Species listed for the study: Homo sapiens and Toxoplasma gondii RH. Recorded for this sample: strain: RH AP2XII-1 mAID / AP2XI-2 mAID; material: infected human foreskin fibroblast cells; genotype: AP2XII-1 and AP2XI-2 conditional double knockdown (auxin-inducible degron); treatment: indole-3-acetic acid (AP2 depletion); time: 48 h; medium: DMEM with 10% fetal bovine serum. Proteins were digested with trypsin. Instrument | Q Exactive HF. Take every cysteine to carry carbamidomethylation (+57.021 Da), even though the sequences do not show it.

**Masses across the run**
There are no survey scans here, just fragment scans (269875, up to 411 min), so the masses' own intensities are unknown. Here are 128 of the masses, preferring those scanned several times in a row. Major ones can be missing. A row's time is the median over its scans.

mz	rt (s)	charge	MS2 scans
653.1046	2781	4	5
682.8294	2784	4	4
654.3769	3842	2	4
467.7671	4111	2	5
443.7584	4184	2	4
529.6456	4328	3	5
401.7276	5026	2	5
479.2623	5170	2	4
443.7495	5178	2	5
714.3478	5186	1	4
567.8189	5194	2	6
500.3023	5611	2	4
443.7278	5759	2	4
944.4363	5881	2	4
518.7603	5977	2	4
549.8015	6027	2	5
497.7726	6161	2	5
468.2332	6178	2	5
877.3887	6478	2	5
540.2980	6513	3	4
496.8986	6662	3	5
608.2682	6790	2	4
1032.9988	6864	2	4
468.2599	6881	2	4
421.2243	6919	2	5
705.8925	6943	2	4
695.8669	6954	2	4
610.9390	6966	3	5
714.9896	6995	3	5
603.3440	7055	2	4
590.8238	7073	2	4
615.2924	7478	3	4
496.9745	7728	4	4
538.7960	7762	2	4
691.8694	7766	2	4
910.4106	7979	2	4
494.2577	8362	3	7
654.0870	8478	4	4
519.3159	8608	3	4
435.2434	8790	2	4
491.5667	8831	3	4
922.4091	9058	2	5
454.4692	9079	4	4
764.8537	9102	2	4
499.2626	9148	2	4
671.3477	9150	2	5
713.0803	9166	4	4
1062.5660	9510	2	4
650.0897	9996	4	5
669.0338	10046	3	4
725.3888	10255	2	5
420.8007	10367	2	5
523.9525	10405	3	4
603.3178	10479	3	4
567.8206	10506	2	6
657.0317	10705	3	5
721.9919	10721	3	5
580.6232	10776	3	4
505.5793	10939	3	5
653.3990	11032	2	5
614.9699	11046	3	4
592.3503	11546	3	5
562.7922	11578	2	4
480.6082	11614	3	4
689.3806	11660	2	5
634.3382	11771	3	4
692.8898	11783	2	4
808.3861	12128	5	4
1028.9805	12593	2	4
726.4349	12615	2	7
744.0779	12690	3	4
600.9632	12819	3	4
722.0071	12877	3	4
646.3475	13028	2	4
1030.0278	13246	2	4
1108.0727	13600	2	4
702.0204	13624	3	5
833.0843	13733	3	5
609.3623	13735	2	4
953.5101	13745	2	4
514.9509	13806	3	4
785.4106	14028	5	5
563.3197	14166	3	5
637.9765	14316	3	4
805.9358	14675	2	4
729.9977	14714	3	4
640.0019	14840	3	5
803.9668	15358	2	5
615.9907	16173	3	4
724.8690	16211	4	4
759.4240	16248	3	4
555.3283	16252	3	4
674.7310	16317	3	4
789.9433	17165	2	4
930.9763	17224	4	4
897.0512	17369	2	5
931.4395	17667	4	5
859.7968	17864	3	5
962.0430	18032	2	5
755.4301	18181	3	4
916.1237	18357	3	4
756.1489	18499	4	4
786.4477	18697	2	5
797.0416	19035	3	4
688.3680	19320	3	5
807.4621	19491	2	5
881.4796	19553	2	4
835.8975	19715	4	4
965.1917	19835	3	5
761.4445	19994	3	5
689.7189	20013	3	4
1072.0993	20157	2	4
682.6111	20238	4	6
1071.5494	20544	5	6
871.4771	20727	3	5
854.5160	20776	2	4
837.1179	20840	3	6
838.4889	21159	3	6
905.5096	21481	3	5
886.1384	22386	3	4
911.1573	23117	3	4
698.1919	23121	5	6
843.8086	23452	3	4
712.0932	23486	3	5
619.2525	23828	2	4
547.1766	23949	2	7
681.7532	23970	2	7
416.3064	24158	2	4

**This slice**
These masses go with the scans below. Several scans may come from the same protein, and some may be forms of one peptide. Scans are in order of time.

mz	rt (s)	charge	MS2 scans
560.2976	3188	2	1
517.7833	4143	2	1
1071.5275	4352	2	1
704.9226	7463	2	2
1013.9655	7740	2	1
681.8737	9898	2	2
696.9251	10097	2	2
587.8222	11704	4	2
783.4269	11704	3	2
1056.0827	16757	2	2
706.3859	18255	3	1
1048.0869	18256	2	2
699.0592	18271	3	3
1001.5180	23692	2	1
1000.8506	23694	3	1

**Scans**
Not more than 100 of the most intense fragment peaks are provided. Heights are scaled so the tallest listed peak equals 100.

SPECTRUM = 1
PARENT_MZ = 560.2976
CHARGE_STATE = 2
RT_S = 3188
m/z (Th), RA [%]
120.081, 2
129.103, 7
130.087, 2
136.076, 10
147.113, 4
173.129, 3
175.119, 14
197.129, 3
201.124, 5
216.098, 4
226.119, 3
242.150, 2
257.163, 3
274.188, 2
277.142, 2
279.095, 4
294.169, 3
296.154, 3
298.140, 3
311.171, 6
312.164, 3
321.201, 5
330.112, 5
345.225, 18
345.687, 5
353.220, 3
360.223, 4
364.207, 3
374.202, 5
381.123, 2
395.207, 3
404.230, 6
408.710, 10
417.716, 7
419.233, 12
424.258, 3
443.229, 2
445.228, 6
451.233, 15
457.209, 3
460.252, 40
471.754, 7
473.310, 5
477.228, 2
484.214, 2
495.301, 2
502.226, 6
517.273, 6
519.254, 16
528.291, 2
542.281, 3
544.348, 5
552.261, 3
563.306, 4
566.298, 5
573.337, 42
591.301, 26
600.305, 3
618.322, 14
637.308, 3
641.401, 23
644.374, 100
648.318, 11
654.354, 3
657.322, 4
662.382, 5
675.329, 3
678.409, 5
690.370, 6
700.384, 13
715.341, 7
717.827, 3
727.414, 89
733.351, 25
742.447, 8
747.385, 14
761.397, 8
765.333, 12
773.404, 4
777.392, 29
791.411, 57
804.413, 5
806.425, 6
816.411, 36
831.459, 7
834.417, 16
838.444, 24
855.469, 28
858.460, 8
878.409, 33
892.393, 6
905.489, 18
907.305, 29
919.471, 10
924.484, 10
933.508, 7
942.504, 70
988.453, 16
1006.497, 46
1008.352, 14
Possible peptides:
1. ISQM(ox)AIDAVR, firm
Source protein: T-complex protein 1 subunit gamma (BN1205_043850, B9Q045, Toxoplasma gondii)
Assigned peaks: a2 (173.129), y1 (175.119), b2 (201.124), y2-17 (257.163), y2 (274.188), b3-18 (311.171), y3 (345.225), y4-17 (443.229), y8-18(2+) (451.233), y4 (460.252), y5 (573.337), y6 (644.374), y7-64 (727.414), y7-18 (773.404), y7 (791.411), y8-64 (855.469), y8 (919.471), y9-64 (942.504), y9 (1006.497)
Probable co-eluting peptide: HRPAEVGSVTPAIAAAK, charge 3, m/z 558.98; its peaks: y1 (147.113), b2 (294.169), y4 (360.223), y5 (473.310), y6 (544.348), b5 (591.301), y7 (641.401), b6 (690.370), y8 (742.447)

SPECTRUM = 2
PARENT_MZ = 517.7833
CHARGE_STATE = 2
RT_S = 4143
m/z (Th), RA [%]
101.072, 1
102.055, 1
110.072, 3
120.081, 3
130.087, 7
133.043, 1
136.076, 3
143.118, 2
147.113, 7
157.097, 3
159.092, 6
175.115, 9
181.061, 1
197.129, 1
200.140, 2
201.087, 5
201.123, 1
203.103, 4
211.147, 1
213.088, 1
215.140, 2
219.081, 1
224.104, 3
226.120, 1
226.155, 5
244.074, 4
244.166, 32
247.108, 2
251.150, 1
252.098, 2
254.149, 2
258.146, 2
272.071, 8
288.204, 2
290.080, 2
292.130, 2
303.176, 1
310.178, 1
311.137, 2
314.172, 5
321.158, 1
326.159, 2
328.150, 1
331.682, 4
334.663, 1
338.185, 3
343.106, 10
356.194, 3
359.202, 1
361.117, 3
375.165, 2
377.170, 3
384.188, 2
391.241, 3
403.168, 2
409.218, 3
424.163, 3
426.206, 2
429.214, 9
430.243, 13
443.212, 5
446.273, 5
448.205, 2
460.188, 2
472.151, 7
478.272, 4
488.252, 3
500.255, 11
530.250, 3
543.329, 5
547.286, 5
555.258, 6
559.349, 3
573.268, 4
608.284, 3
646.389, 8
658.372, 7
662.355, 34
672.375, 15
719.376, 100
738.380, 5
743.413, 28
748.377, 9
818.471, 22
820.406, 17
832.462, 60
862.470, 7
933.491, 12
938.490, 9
Possible peptides:
1. TTLGPSSMLK, firm
Source protein: T-complex protein 1 subunit gamma (BN1205_043850, B9Q045, Toxoplasma gondii)
Assigned peaks: y1-17 (130.087), y1 (147.113), b2 (203.103), y6(2+) (331.682), y3 (391.241), int(PSSM) (403.168), y4 (478.272), y6 (662.355), y7 (719.376), y8 (832.462)
Probable co-eluting peptide: ECAELWPK, charge 2, m/z 516.75; its peaks: y2 (244.166), b2 (290.080), b3 (361.117), y3 (430.243), y4 (543.329), y5 (672.375), y6 (743.413)

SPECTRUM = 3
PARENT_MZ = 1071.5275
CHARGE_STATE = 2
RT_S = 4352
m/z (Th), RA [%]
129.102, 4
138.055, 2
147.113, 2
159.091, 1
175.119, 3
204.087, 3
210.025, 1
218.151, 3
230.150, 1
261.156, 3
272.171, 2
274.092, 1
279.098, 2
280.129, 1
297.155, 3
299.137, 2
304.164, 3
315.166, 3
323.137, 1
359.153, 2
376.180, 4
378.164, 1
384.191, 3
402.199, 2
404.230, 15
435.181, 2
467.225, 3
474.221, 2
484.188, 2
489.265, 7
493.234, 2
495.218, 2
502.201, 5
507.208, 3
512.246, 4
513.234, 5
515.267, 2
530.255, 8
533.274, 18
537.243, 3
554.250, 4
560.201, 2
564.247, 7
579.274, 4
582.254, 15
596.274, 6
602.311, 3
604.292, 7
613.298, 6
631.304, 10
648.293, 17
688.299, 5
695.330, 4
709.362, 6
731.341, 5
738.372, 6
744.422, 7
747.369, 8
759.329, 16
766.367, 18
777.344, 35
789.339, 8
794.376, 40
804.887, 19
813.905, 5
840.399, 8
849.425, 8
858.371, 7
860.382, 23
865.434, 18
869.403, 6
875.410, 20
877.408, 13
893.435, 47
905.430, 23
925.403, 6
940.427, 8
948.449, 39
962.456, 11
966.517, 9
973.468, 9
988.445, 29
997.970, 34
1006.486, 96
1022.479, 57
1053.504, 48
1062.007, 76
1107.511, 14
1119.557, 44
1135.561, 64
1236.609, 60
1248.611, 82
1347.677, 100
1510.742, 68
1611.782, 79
Possible peptides:
1. KGESQTYVEITKEDEWAK via the M+1 peak, firm
Source protein: T-complex protein 1 subunit gamma (BN1205_043850, B9Q045, Toxoplasma gondii)
Assigned peaks: y1-18 (129.102), y1 (147.113), immonium W (159.091), y2 (218.151), int(TK) (230.150), b3-18 (297.155), b3 (315.166), b4-18 (384.191), b4 (402.199), y3 (404.230), int(TKED) (474.221), b5-18 (512.246), b5-17 (513.234), y4-18 (515.267), b5 (530.255), y4 (533.274), int(EDEW) (560.201), b6-18 (613.298), b6 (631.304), y5 (648.293), b13-18(2+) (738.372), b13(2+) (747.369), y6-18 (759.329), y6 (777.344), b7 (794.376), b14(2+) (804.887), b15(2+) (869.403), b8-18 (875.410), b8 (893.435), y7 (905.430), b16(2+) (962.456), b17(2+) (997.970), y8 (1006.486), b9 (1022.479), parent-18(2+) (1062.007), y9 (1119.557), b10 (1135.561), b11 (1236.609), y10 (1248.611), y11 (1347.677), y12 (1510.742), y13 (1611.782)

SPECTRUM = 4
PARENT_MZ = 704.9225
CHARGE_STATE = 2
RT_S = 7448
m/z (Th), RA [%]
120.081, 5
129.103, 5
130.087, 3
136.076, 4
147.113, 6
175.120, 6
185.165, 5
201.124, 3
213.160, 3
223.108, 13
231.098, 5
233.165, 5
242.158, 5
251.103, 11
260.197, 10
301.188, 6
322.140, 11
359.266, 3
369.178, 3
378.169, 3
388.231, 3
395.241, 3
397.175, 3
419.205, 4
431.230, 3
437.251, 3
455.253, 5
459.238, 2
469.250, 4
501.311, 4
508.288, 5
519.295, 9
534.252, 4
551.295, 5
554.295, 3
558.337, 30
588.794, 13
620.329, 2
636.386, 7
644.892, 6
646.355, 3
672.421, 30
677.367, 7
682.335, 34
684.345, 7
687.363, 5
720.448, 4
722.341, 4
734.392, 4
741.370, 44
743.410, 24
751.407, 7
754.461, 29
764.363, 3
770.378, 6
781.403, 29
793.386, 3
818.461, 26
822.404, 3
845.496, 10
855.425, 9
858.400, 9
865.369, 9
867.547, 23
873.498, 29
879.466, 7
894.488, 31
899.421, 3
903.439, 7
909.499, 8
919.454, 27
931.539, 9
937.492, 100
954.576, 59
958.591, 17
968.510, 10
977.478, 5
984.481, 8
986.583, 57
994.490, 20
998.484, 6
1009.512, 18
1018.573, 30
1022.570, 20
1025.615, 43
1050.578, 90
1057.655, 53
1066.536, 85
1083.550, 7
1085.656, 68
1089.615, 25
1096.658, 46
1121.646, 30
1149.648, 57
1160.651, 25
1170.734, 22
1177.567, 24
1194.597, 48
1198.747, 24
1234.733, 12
Possible peptides:
1. (ac)-M(ox)IRPQGPVLVLK, firm
Source protein: T-complex protein 1 subunit gamma (BN1205_043850, B9Q045, Toxoplasma gondii)
Assigned peaks: y1-18 (129.103), y1-17 (130.087), y1 (147.113), y2 (260.197), y3 (359.266), b3-64 (395.241), b3 (459.238), b8(2+) (469.250), b5 (684.345), b6 (741.370), b8-64 (873.498), a8 (909.499), b8 (937.492), b9-64 (986.583), b9 (1050.578), a10 (1121.646), b10 (1149.648)
Probable co-eluting peptide: SYAASLM(ox)IGLVNR, charge 2, m/z 705.88; its peaks: y1 (175.120), b2 (251.103), b3 (322.140), y3 (388.231), y4 (501.311), y5 (558.337), y7 (818.461), y8 (931.539), y9 (1018.573), y10 (1089.615), y11 (1160.651)

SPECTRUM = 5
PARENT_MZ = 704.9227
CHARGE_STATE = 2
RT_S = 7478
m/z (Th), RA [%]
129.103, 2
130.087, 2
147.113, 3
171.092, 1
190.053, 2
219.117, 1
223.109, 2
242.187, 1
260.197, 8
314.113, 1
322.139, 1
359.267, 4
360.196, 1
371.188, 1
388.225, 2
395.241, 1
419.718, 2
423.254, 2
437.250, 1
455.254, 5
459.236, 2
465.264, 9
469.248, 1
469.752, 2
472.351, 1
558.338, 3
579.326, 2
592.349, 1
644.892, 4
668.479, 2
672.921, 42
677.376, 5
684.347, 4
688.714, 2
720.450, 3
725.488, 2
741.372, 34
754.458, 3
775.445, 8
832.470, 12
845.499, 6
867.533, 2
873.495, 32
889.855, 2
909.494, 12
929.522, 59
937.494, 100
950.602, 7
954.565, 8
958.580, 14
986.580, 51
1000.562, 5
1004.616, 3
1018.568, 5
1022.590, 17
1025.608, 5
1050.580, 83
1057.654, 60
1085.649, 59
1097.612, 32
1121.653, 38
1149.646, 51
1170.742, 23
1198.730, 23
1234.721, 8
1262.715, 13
Same precursor as scan 4. The peaks in common include scan 4's b6, b8, b8(2+), b9, b10, y1, y2 and y3.
Possible peptides:
1. (ac)-M(ox)IRPQGPVLVLK, firm
Source protein: T-complex protein 1 subunit gamma (BN1205_043850, B9Q045, Toxoplasma gondii)
Assigned peaks: y1-18 (129.103), y1-17 (130.087), y1 (147.113), b1 (190.053), y2-18 (242.187), y2 (260.197), y3 (359.267), b6(2+) (371.188), b3-64 (395.241), b7(2+) (419.718), b3 (459.236), b8(2+) (469.248), y4 (472.351), int(PQGPVL) (592.349), y6 (668.479), parent-64(2+) (672.921), b6-64 (677.376), b5 (684.347), y7 (725.488), b6 (741.372), b8-64 (873.495), a8 (909.494), b8 (937.494), y9 (950.602), b9-64 (986.580), b9 (1050.580), b10-64 (1085.649), a10 (1121.653), b10 (1149.646), b11-64 (1198.730), b11 (1262.715)

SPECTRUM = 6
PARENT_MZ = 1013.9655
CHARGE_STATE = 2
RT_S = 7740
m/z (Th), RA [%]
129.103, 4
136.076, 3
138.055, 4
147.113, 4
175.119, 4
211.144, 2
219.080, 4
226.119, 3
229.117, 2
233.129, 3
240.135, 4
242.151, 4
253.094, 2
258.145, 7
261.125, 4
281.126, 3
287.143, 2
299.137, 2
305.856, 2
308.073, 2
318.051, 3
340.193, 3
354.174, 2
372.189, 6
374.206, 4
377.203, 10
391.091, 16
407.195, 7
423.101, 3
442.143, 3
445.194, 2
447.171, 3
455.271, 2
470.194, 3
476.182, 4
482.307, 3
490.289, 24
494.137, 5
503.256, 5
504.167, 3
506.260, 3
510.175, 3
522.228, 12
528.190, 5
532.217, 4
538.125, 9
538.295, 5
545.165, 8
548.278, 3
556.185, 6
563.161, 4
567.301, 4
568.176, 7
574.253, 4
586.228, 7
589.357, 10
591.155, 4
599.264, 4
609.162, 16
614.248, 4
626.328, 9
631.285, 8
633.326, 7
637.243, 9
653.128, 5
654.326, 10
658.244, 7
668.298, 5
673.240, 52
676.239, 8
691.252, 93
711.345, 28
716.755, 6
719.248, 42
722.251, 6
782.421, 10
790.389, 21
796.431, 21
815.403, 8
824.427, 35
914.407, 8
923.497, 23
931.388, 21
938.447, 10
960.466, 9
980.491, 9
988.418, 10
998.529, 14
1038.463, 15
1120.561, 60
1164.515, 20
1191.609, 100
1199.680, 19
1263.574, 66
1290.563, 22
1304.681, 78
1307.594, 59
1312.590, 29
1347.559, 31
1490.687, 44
Possible peptides:
1. AM(ox)CDDIIASGCNLVITEK via the M+1 peak, firm
Source protein: T-complex protein 1 subunit gamma (BN1205_043850, B9Q045, Toxoplasma gondii)
Assigned peaks: y1-18 (129.103), y1 (147.113), b2 (219.080), y2-18 (258.145), y3 (377.203), int(CDD) (391.091), int(M(ox)CD) (423.101), y4 (490.289), b4 (494.137), int(M(ox)CDD) (538.125), b5-64 (545.165), y5 (589.357), b5-18 (591.155), b5 (609.162), b6 (722.251), y15-18(2+) (815.403), y15(2+) (824.427), y10 (1120.561), y11 (1191.609), y12 (1304.681)

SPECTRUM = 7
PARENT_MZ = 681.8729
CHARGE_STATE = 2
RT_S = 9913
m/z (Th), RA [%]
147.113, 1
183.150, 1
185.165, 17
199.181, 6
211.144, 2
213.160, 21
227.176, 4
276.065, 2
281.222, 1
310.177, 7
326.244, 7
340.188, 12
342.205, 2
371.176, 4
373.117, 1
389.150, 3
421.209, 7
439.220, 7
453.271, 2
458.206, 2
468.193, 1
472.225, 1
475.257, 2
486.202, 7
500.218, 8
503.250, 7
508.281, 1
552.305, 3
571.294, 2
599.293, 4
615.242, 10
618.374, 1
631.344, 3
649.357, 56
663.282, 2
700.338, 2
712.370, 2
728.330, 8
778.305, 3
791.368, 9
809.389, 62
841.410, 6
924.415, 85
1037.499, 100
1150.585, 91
Possible peptides:
1. VLLLDCPLEYK, firm
Source protein: T-complex protein 1 subunit gamma (BN1205_043850, B9Q045, Toxoplasma gondii)
Assigned peaks: y1 (147.113), int(PL-28) (183.150), a2 (185.165), int(LL-28) (199.181), int(PL) (211.144), b2 (213.160), int(LL) (227.176), int(DC) (276.065), y2 (310.177), b3 (326.244), int(PLE) (340.188), int(LLD) (342.205), int(CPL) (371.176), int(DCP) (373.117), int(LDC) (389.150), y3-18 (421.209), y3 (439.220), int(LDCP) (486.202), int(CPLE) (500.218), int(PLEY) (503.250), y4 (552.305), y5-18 (631.344), y5 (649.357), y6 (809.389), y7 (924.415), y8 (1037.499), y9 (1150.585)

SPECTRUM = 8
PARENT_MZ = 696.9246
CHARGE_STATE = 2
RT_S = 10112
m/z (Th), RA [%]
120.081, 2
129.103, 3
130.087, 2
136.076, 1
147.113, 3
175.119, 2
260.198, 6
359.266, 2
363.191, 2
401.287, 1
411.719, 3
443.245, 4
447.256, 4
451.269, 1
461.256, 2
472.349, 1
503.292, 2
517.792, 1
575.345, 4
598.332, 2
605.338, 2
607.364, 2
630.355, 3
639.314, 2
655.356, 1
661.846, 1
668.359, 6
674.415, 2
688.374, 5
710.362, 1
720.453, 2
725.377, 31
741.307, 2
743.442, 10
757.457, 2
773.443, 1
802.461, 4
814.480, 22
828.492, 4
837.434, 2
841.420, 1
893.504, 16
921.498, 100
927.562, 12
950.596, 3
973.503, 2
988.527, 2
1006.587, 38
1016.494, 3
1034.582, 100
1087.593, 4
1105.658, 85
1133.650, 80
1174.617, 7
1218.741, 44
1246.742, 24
Compared with scan 4, this peptide measures about 16.00 Da lighter. The peaks in common include scan 4's y1, y2 and y3. Moved by the same mass, divided by the ion's charge: scan 4's b3 to 443.245, b5 to 668.359, b6 to 725.377, b8 to 921.498, b8(2+) to 461.256.
Possible peptides:
1. (ac)-MIRPQGPVLVLK, firm
Source protein: T-complex protein 1 subunit gamma (BN1205_043850, B9Q045, Toxoplasma gondii)
Assigned peaks: y1-18 (129.103), y1-17 (130.087), y1 (147.113), y2 (260.198), y3 (359.266), b6(2+) (363.191), b7(2+) (411.719), b3 (443.245), b8(2+) (461.256), y4 (472.349), b9(2+) (517.792), b5 (668.359), b6 (725.377), a8 (893.504), b8 (921.498), y9 (950.596), a9 (1006.587), b9 (1034.582), a10 (1105.658), b10 (1133.650), a11 (1218.741), b11 (1246.742)

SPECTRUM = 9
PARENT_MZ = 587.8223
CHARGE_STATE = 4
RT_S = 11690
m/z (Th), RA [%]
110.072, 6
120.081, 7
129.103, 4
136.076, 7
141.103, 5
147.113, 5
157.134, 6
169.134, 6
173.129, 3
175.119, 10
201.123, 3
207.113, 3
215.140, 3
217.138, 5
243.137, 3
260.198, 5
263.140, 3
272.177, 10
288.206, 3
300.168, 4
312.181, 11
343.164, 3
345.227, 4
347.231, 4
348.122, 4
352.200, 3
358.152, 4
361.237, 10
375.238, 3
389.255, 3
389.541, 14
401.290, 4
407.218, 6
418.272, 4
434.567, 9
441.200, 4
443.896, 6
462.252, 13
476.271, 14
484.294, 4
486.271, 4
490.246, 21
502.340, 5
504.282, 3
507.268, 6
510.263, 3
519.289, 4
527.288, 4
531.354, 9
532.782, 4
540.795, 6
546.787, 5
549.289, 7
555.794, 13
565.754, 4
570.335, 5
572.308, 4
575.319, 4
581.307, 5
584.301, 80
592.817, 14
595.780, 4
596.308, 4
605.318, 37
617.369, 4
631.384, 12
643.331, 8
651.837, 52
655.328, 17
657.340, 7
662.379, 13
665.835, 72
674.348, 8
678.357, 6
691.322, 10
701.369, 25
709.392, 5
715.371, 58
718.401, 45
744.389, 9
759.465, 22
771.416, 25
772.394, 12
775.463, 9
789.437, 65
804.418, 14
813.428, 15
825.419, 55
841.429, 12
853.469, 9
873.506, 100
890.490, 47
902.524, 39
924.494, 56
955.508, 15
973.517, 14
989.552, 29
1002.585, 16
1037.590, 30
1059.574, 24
Possible peptides:
1. QQLHPSVISHGYVLALEDTLK, firm
Source protein: T-complex protein 1 subunit gamma (BN1205_043850, B9Q045, Toxoplasma gondii)
Assigned peaks: immonium H (110.072), y1-18 (129.103), immonium Y (136.076), y1 (147.113), int(IS-28) (173.129), int(IS) (201.123), int(TL) (215.140), int(LE) (243.137), y2 (260.198), int(YV) (263.140), b3-18 (352.200), int(HGY) (358.152), y4 (476.271), b4-17 (490.246), b4 (507.268), b10-17(2+) (555.794), b11-17(2+) (584.301), b11(2+) (592.817), y5 (605.318), b12-17(2+) (665.835), b12(2+) (674.348), y6-17 (701.369), b13-17(2+) (715.371), y6 (718.401), y7 (789.437), y8 (902.524), b9-17 (973.517)
Probable co-eluting peptide: ALVDILSEVSK, charge 2, m/z 587.34; its peaks: y5 (549.289), y6 (662.379), y7 (775.463), y8 (890.490), y9 (989.552)

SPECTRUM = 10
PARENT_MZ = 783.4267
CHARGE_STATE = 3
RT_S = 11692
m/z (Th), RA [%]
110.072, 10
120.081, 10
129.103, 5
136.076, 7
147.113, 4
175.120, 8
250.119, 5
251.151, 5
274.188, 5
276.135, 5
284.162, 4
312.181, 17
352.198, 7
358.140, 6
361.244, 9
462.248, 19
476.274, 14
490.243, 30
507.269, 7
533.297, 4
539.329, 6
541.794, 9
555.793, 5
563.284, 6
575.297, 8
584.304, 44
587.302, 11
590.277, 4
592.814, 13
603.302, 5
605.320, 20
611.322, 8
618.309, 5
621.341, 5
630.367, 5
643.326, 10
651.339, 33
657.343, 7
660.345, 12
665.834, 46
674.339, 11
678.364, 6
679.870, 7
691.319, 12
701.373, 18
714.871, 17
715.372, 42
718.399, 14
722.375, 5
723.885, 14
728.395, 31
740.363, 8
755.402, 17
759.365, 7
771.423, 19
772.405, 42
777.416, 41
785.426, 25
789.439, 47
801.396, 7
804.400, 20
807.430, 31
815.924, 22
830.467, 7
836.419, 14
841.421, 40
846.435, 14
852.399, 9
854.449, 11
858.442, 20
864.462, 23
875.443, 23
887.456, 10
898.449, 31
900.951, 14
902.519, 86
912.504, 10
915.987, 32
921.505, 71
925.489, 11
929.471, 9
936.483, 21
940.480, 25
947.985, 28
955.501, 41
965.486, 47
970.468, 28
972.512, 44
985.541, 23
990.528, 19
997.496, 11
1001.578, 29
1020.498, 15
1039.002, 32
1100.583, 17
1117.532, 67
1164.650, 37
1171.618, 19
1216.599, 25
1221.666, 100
Same neutral mass as scan 9, in a different charge state and at about the same time. The peaks in common include scan 9's b11(2+), b12(2+), y1, y4, y5, y6, y7 and y8.
Possible peptides:
1. QQLHPSVISHGYVLALEDTLK, firm
Source protein: T-complex protein 1 subunit gamma (BN1205_043850, B9Q045, Toxoplasma gondii)
Assigned peaks: immonium H (110.072), y1-18 (129.103), immonium Y (136.076), y1 (147.113), int(LH) (251.151), int(PSV) (284.162), b3-18 (352.198), y3 (361.244), y4 (476.274), b4-17 (490.243), b4 (507.269), b10-17(2+) (555.793), b11-17(2+) (584.304), b5-17 (587.302), b11(2+) (592.814), y5 (605.320), b12-17(2+) (665.834), b12(2+) (674.339), y12(2+) (679.870), y6-17 (701.373), b13-18(2+) (714.871), b13-17(2+) (715.372), y6 (718.399), b13(2+) (723.885), y7-18 (771.423), b7-18 (772.405), parent-18(3+) (777.416), y7 (789.439), b15-17(2+) (807.430), b15(2+) (815.924), y16-17(2+) (864.462), y8 (902.519), y17-18(2+) (912.504), y17(2+) (921.505), b9-18 (972.512), b9 (990.528), y9 (1001.578), y10 (1164.650), y11 (1221.666)

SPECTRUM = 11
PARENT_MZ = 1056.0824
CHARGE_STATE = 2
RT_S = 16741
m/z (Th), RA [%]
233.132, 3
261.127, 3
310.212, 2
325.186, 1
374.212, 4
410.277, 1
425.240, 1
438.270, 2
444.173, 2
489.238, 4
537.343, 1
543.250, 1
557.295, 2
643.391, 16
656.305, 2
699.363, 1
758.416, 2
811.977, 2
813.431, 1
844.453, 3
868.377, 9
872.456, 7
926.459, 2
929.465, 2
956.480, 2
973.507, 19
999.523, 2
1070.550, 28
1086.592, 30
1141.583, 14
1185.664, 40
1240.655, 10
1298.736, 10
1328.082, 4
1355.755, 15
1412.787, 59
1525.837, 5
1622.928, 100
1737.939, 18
Possible peptides:
1. M(ox)LLDPLGGIVLTNDGNAILR, firm
Source protein: T-complex protein 1 subunit gamma (BN1205_043850, B9Q045, Toxoplasma gondii)
Assigned peaks: a2 (233.132), b2 (261.127), b3-64 (310.212), int(PLGG) (325.186), b3 (374.212), b4-64 (425.240), int(PLGGI) (438.270), b4 (489.238), int(PLGGIV) (537.343), y6 (643.391), y7 (758.416), y8 (872.456), y9-17 (956.480), y9 (973.507), y10 (1086.592), y11 (1185.664), y12 (1298.736), y13 (1355.755), y14 (1412.787), y16 (1622.928), y17 (1737.939)

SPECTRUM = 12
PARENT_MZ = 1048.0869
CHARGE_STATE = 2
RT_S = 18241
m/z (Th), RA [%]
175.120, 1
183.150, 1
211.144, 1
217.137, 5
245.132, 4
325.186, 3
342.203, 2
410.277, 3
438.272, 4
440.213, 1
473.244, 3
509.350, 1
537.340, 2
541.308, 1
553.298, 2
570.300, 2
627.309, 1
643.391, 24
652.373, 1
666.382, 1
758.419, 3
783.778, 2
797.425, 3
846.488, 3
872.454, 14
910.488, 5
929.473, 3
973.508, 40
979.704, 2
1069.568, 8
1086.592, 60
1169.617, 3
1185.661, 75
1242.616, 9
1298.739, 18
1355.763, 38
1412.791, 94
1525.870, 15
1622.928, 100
Against scan 11, this peptide measures about 15.99 Da lighter. The peaks in common include scan 11's y8, y9, y10, y11, y12, y13, y14 and y16. Shifted by that mass: that scan's b2 to 245.132, b4 to 473.244.
Possible peptides:
1. MLLDPLGGIVLTNDGNAILR, firm
Source protein: T-complex protein 1 subunit gamma (BN1205_043850, B9Q045, Toxoplasma gondii)
Assigned peaks: y1 (175.120), int(PL-28) (183.150), int(PL) (211.144), a2 (217.137), b2 (245.132), int(PLGG) (325.186), int(LLD) (342.203), int(PLGGI) (438.272), b4 (473.244), int(PLGGIV) (537.340), b5 (570.300), y6 (643.391), y7 (758.419), b8 (797.425), y8 (872.454), y9 (973.508), y10-17 (1069.568), y10 (1086.592), y11 (1185.661), y12 (1298.739), y13 (1355.763), y14 (1412.791), y15 (1525.870), y16 (1622.928)

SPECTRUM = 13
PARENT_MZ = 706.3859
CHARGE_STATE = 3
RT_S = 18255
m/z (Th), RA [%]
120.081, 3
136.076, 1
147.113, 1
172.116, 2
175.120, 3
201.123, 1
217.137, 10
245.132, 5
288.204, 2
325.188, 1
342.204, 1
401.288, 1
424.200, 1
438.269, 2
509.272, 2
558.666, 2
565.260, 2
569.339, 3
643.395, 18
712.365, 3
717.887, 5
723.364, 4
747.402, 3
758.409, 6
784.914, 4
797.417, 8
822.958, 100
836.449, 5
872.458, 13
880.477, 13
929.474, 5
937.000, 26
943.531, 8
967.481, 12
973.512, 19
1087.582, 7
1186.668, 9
Possible peptides: unknown

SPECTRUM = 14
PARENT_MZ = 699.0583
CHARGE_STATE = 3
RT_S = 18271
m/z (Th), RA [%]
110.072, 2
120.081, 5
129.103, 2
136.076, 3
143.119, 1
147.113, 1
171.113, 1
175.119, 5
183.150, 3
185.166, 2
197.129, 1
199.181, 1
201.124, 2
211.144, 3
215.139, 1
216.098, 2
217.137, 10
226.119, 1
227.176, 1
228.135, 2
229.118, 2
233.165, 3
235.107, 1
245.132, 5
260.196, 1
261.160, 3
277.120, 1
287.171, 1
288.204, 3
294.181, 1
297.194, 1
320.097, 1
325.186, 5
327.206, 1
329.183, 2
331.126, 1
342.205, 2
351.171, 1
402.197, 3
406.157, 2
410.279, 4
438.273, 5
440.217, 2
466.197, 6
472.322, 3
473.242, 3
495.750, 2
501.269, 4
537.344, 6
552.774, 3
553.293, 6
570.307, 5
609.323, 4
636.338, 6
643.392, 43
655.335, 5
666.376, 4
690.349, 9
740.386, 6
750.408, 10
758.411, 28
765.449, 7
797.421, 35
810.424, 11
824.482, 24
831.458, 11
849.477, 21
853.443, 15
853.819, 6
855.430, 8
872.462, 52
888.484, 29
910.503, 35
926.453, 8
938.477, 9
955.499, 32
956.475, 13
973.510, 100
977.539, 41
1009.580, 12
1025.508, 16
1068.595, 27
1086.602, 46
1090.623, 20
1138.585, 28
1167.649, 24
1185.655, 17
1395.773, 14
The same neutral mass as scan 12, in a different charge state and at about the same time. Recurring here: that scan's b8, y1, y6, y7, y8, y9, y10 and y11.
Possible peptides:
1. MLLDPLGGIVLTNDGNAILR, firm
Source protein: T-complex protein 1 subunit gamma (BN1205_043850, B9Q045, Toxoplasma gondii)
Assigned peaks: int(LG-28) (143.119), int(LG) (171.113), y1 (175.119), int(PL-28) (183.150), int(LT-18) (197.129), int(LL-28) (199.181), int(LD-28) (201.124), int(PL) (211.144), int(LT) (215.139), int(TN) (216.098), a2 (217.137), int(LL) (227.176), int(LGG) (228.135), int(LD) (229.118), b2 (245.132), y2 (288.204), int(PLGG) (325.186), int(LTN) (329.183), int(TND) (331.126), int(LLD) (342.205), int(PLGGI) (438.273), y4 (472.322), b4 (473.242), int(PLGGIV) (537.344), y6 (643.392), y7 (758.411), b8 (797.421), y8-17 (855.430), y8 (872.462), b9 (910.503), y9-18 (955.499), y9-17 (956.475), y9 (973.510), b10 (1009.580), y10-18 (1068.595), y10 (1086.602), y11-18 (1167.649), y11 (1185.655), y14-17 (1395.773)

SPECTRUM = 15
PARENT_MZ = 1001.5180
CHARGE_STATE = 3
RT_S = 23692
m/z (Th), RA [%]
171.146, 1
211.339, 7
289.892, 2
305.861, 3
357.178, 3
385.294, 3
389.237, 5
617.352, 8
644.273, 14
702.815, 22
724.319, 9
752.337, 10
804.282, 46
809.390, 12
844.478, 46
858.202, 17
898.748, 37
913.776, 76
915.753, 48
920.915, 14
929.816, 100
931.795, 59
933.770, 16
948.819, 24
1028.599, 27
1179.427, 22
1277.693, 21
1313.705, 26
Possible peptides:
1. TQDEEVGDGSTSVVVLAGEVLAGAVDLLEK via the M+2 peak, tentative
Source protein: T-complex protein 1 subunit gamma (BN1205_043850, B9Q045, Toxoplasma gondii), if the peptide is right
Assigned peaks: y3 (389.237), y5 (617.352), y8 (844.478), y10 (1028.599)

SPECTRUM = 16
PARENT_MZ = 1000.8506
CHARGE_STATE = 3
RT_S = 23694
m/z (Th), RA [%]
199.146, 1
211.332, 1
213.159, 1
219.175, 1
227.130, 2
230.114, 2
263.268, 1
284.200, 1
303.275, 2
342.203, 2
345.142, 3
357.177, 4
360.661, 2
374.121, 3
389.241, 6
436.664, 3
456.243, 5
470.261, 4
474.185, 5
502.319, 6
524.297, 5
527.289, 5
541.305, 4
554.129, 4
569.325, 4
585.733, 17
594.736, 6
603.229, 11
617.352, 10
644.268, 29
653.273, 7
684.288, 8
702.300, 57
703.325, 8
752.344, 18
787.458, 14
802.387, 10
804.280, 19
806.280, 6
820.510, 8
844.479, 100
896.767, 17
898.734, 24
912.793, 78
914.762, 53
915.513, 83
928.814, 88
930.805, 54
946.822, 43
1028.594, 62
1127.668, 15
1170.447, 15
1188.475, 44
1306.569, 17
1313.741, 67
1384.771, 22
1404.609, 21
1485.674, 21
Possible peptides:
1. TQDEEVGDGSTSVVVLAGEVLAGAVDLLEK, firm
Source protein: T-complex protein 1 subunit gamma (BN1205_043850, B9Q045, Toxoplasma gondii)
Assigned peaks: int(VV) (199.146), int(VL) (213.159), b2 (230.114), int(VLA) (284.200), int(EVL) (342.203), b3 (345.142), int(AGEV) (357.177), int(DEE) (374.121), y3 (389.241), b4 (474.185), y4 (502.319), b5 (603.229), y5 (617.352), b6-18 (684.288), b6 (702.300), y7 (787.458), y8 (844.479), y9 (915.513), y10 (1028.594), y11 (1127.668), b12-18 (1188.475), y13 (1313.741), y14 (1384.771), b14 (1404.609), b15-18 (1485.674)

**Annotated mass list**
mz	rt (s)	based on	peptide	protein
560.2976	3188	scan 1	ISQM(ox)AIDAVR	T-complex protein 1 subunit gamma (B9Q045)
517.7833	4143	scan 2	TTLGPSSMLK	T-complex protein 1 subunit gamma (B9Q045)
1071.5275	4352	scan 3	KGESQTYVEITKEDEWAK via the M+1 peak	T-complex protein 1 subunit gamma (B9Q045)
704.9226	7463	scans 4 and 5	(ac)-M(ox)IRPQGPVLVLK	T-complex protein 1 subunit gamma (B9Q045)
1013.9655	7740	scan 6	AM(ox)CDDIIASGCNLVITEK via the M+1 peak	T-complex protein 1 subunit gamma (B9Q045)
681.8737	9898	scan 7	VLLLDCPLEYK	T-complex protein 1 subunit gamma (B9Q045)
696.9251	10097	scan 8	(ac)-MIRPQGPVLVLK	T-complex protein 1 subunit gamma (B9Q045)
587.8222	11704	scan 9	QQLHPSVISHGYVLALEDTLK	T-complex protein 1 subunit gamma (B9Q045)
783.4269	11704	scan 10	QQLHPSVISHGYVLALEDTLK	T-complex protein 1 subunit gamma (B9Q045)
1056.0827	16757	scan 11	M(ox)LLDPLGGIVLTNDGNAILR	T-complex protein 1 subunit gamma (B9Q045)
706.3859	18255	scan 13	not assigned	-
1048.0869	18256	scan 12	MLLDPLGGIVLTNDGNAILR	T-complex protein 1 subunit gamma (B9Q045)
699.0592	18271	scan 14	MLLDPLGGIVLTNDGNAILR	T-complex protein 1 subunit gamma (B9Q045)
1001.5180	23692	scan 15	TQDEEVGDGSTSVVVLAGEVLAGAVDLLEK via the M+2 peak (uncertain)	T-complex protein 1 subunit gamma (B9Q045), if the peptide is right
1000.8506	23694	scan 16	TQDEEVGDGSTSVVVLAGEVLAGAVDLLEK	T-complex protein 1 subunit gamma (B9Q045)

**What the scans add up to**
- Scans 1, 2, 3, 4, 5, 6, 7, 8, 9, 10, 11, 12, 14 and 16: 9 peptides of T-complex protein 1 subunit gamma (BN1205_043850, B9Q045, Toxoplasma gondii). These scans cover residues 1-12, 40-69, 87-137, 174-183, 241-269 and 280-297 of its 556 residues. Scan 15 may belong here too.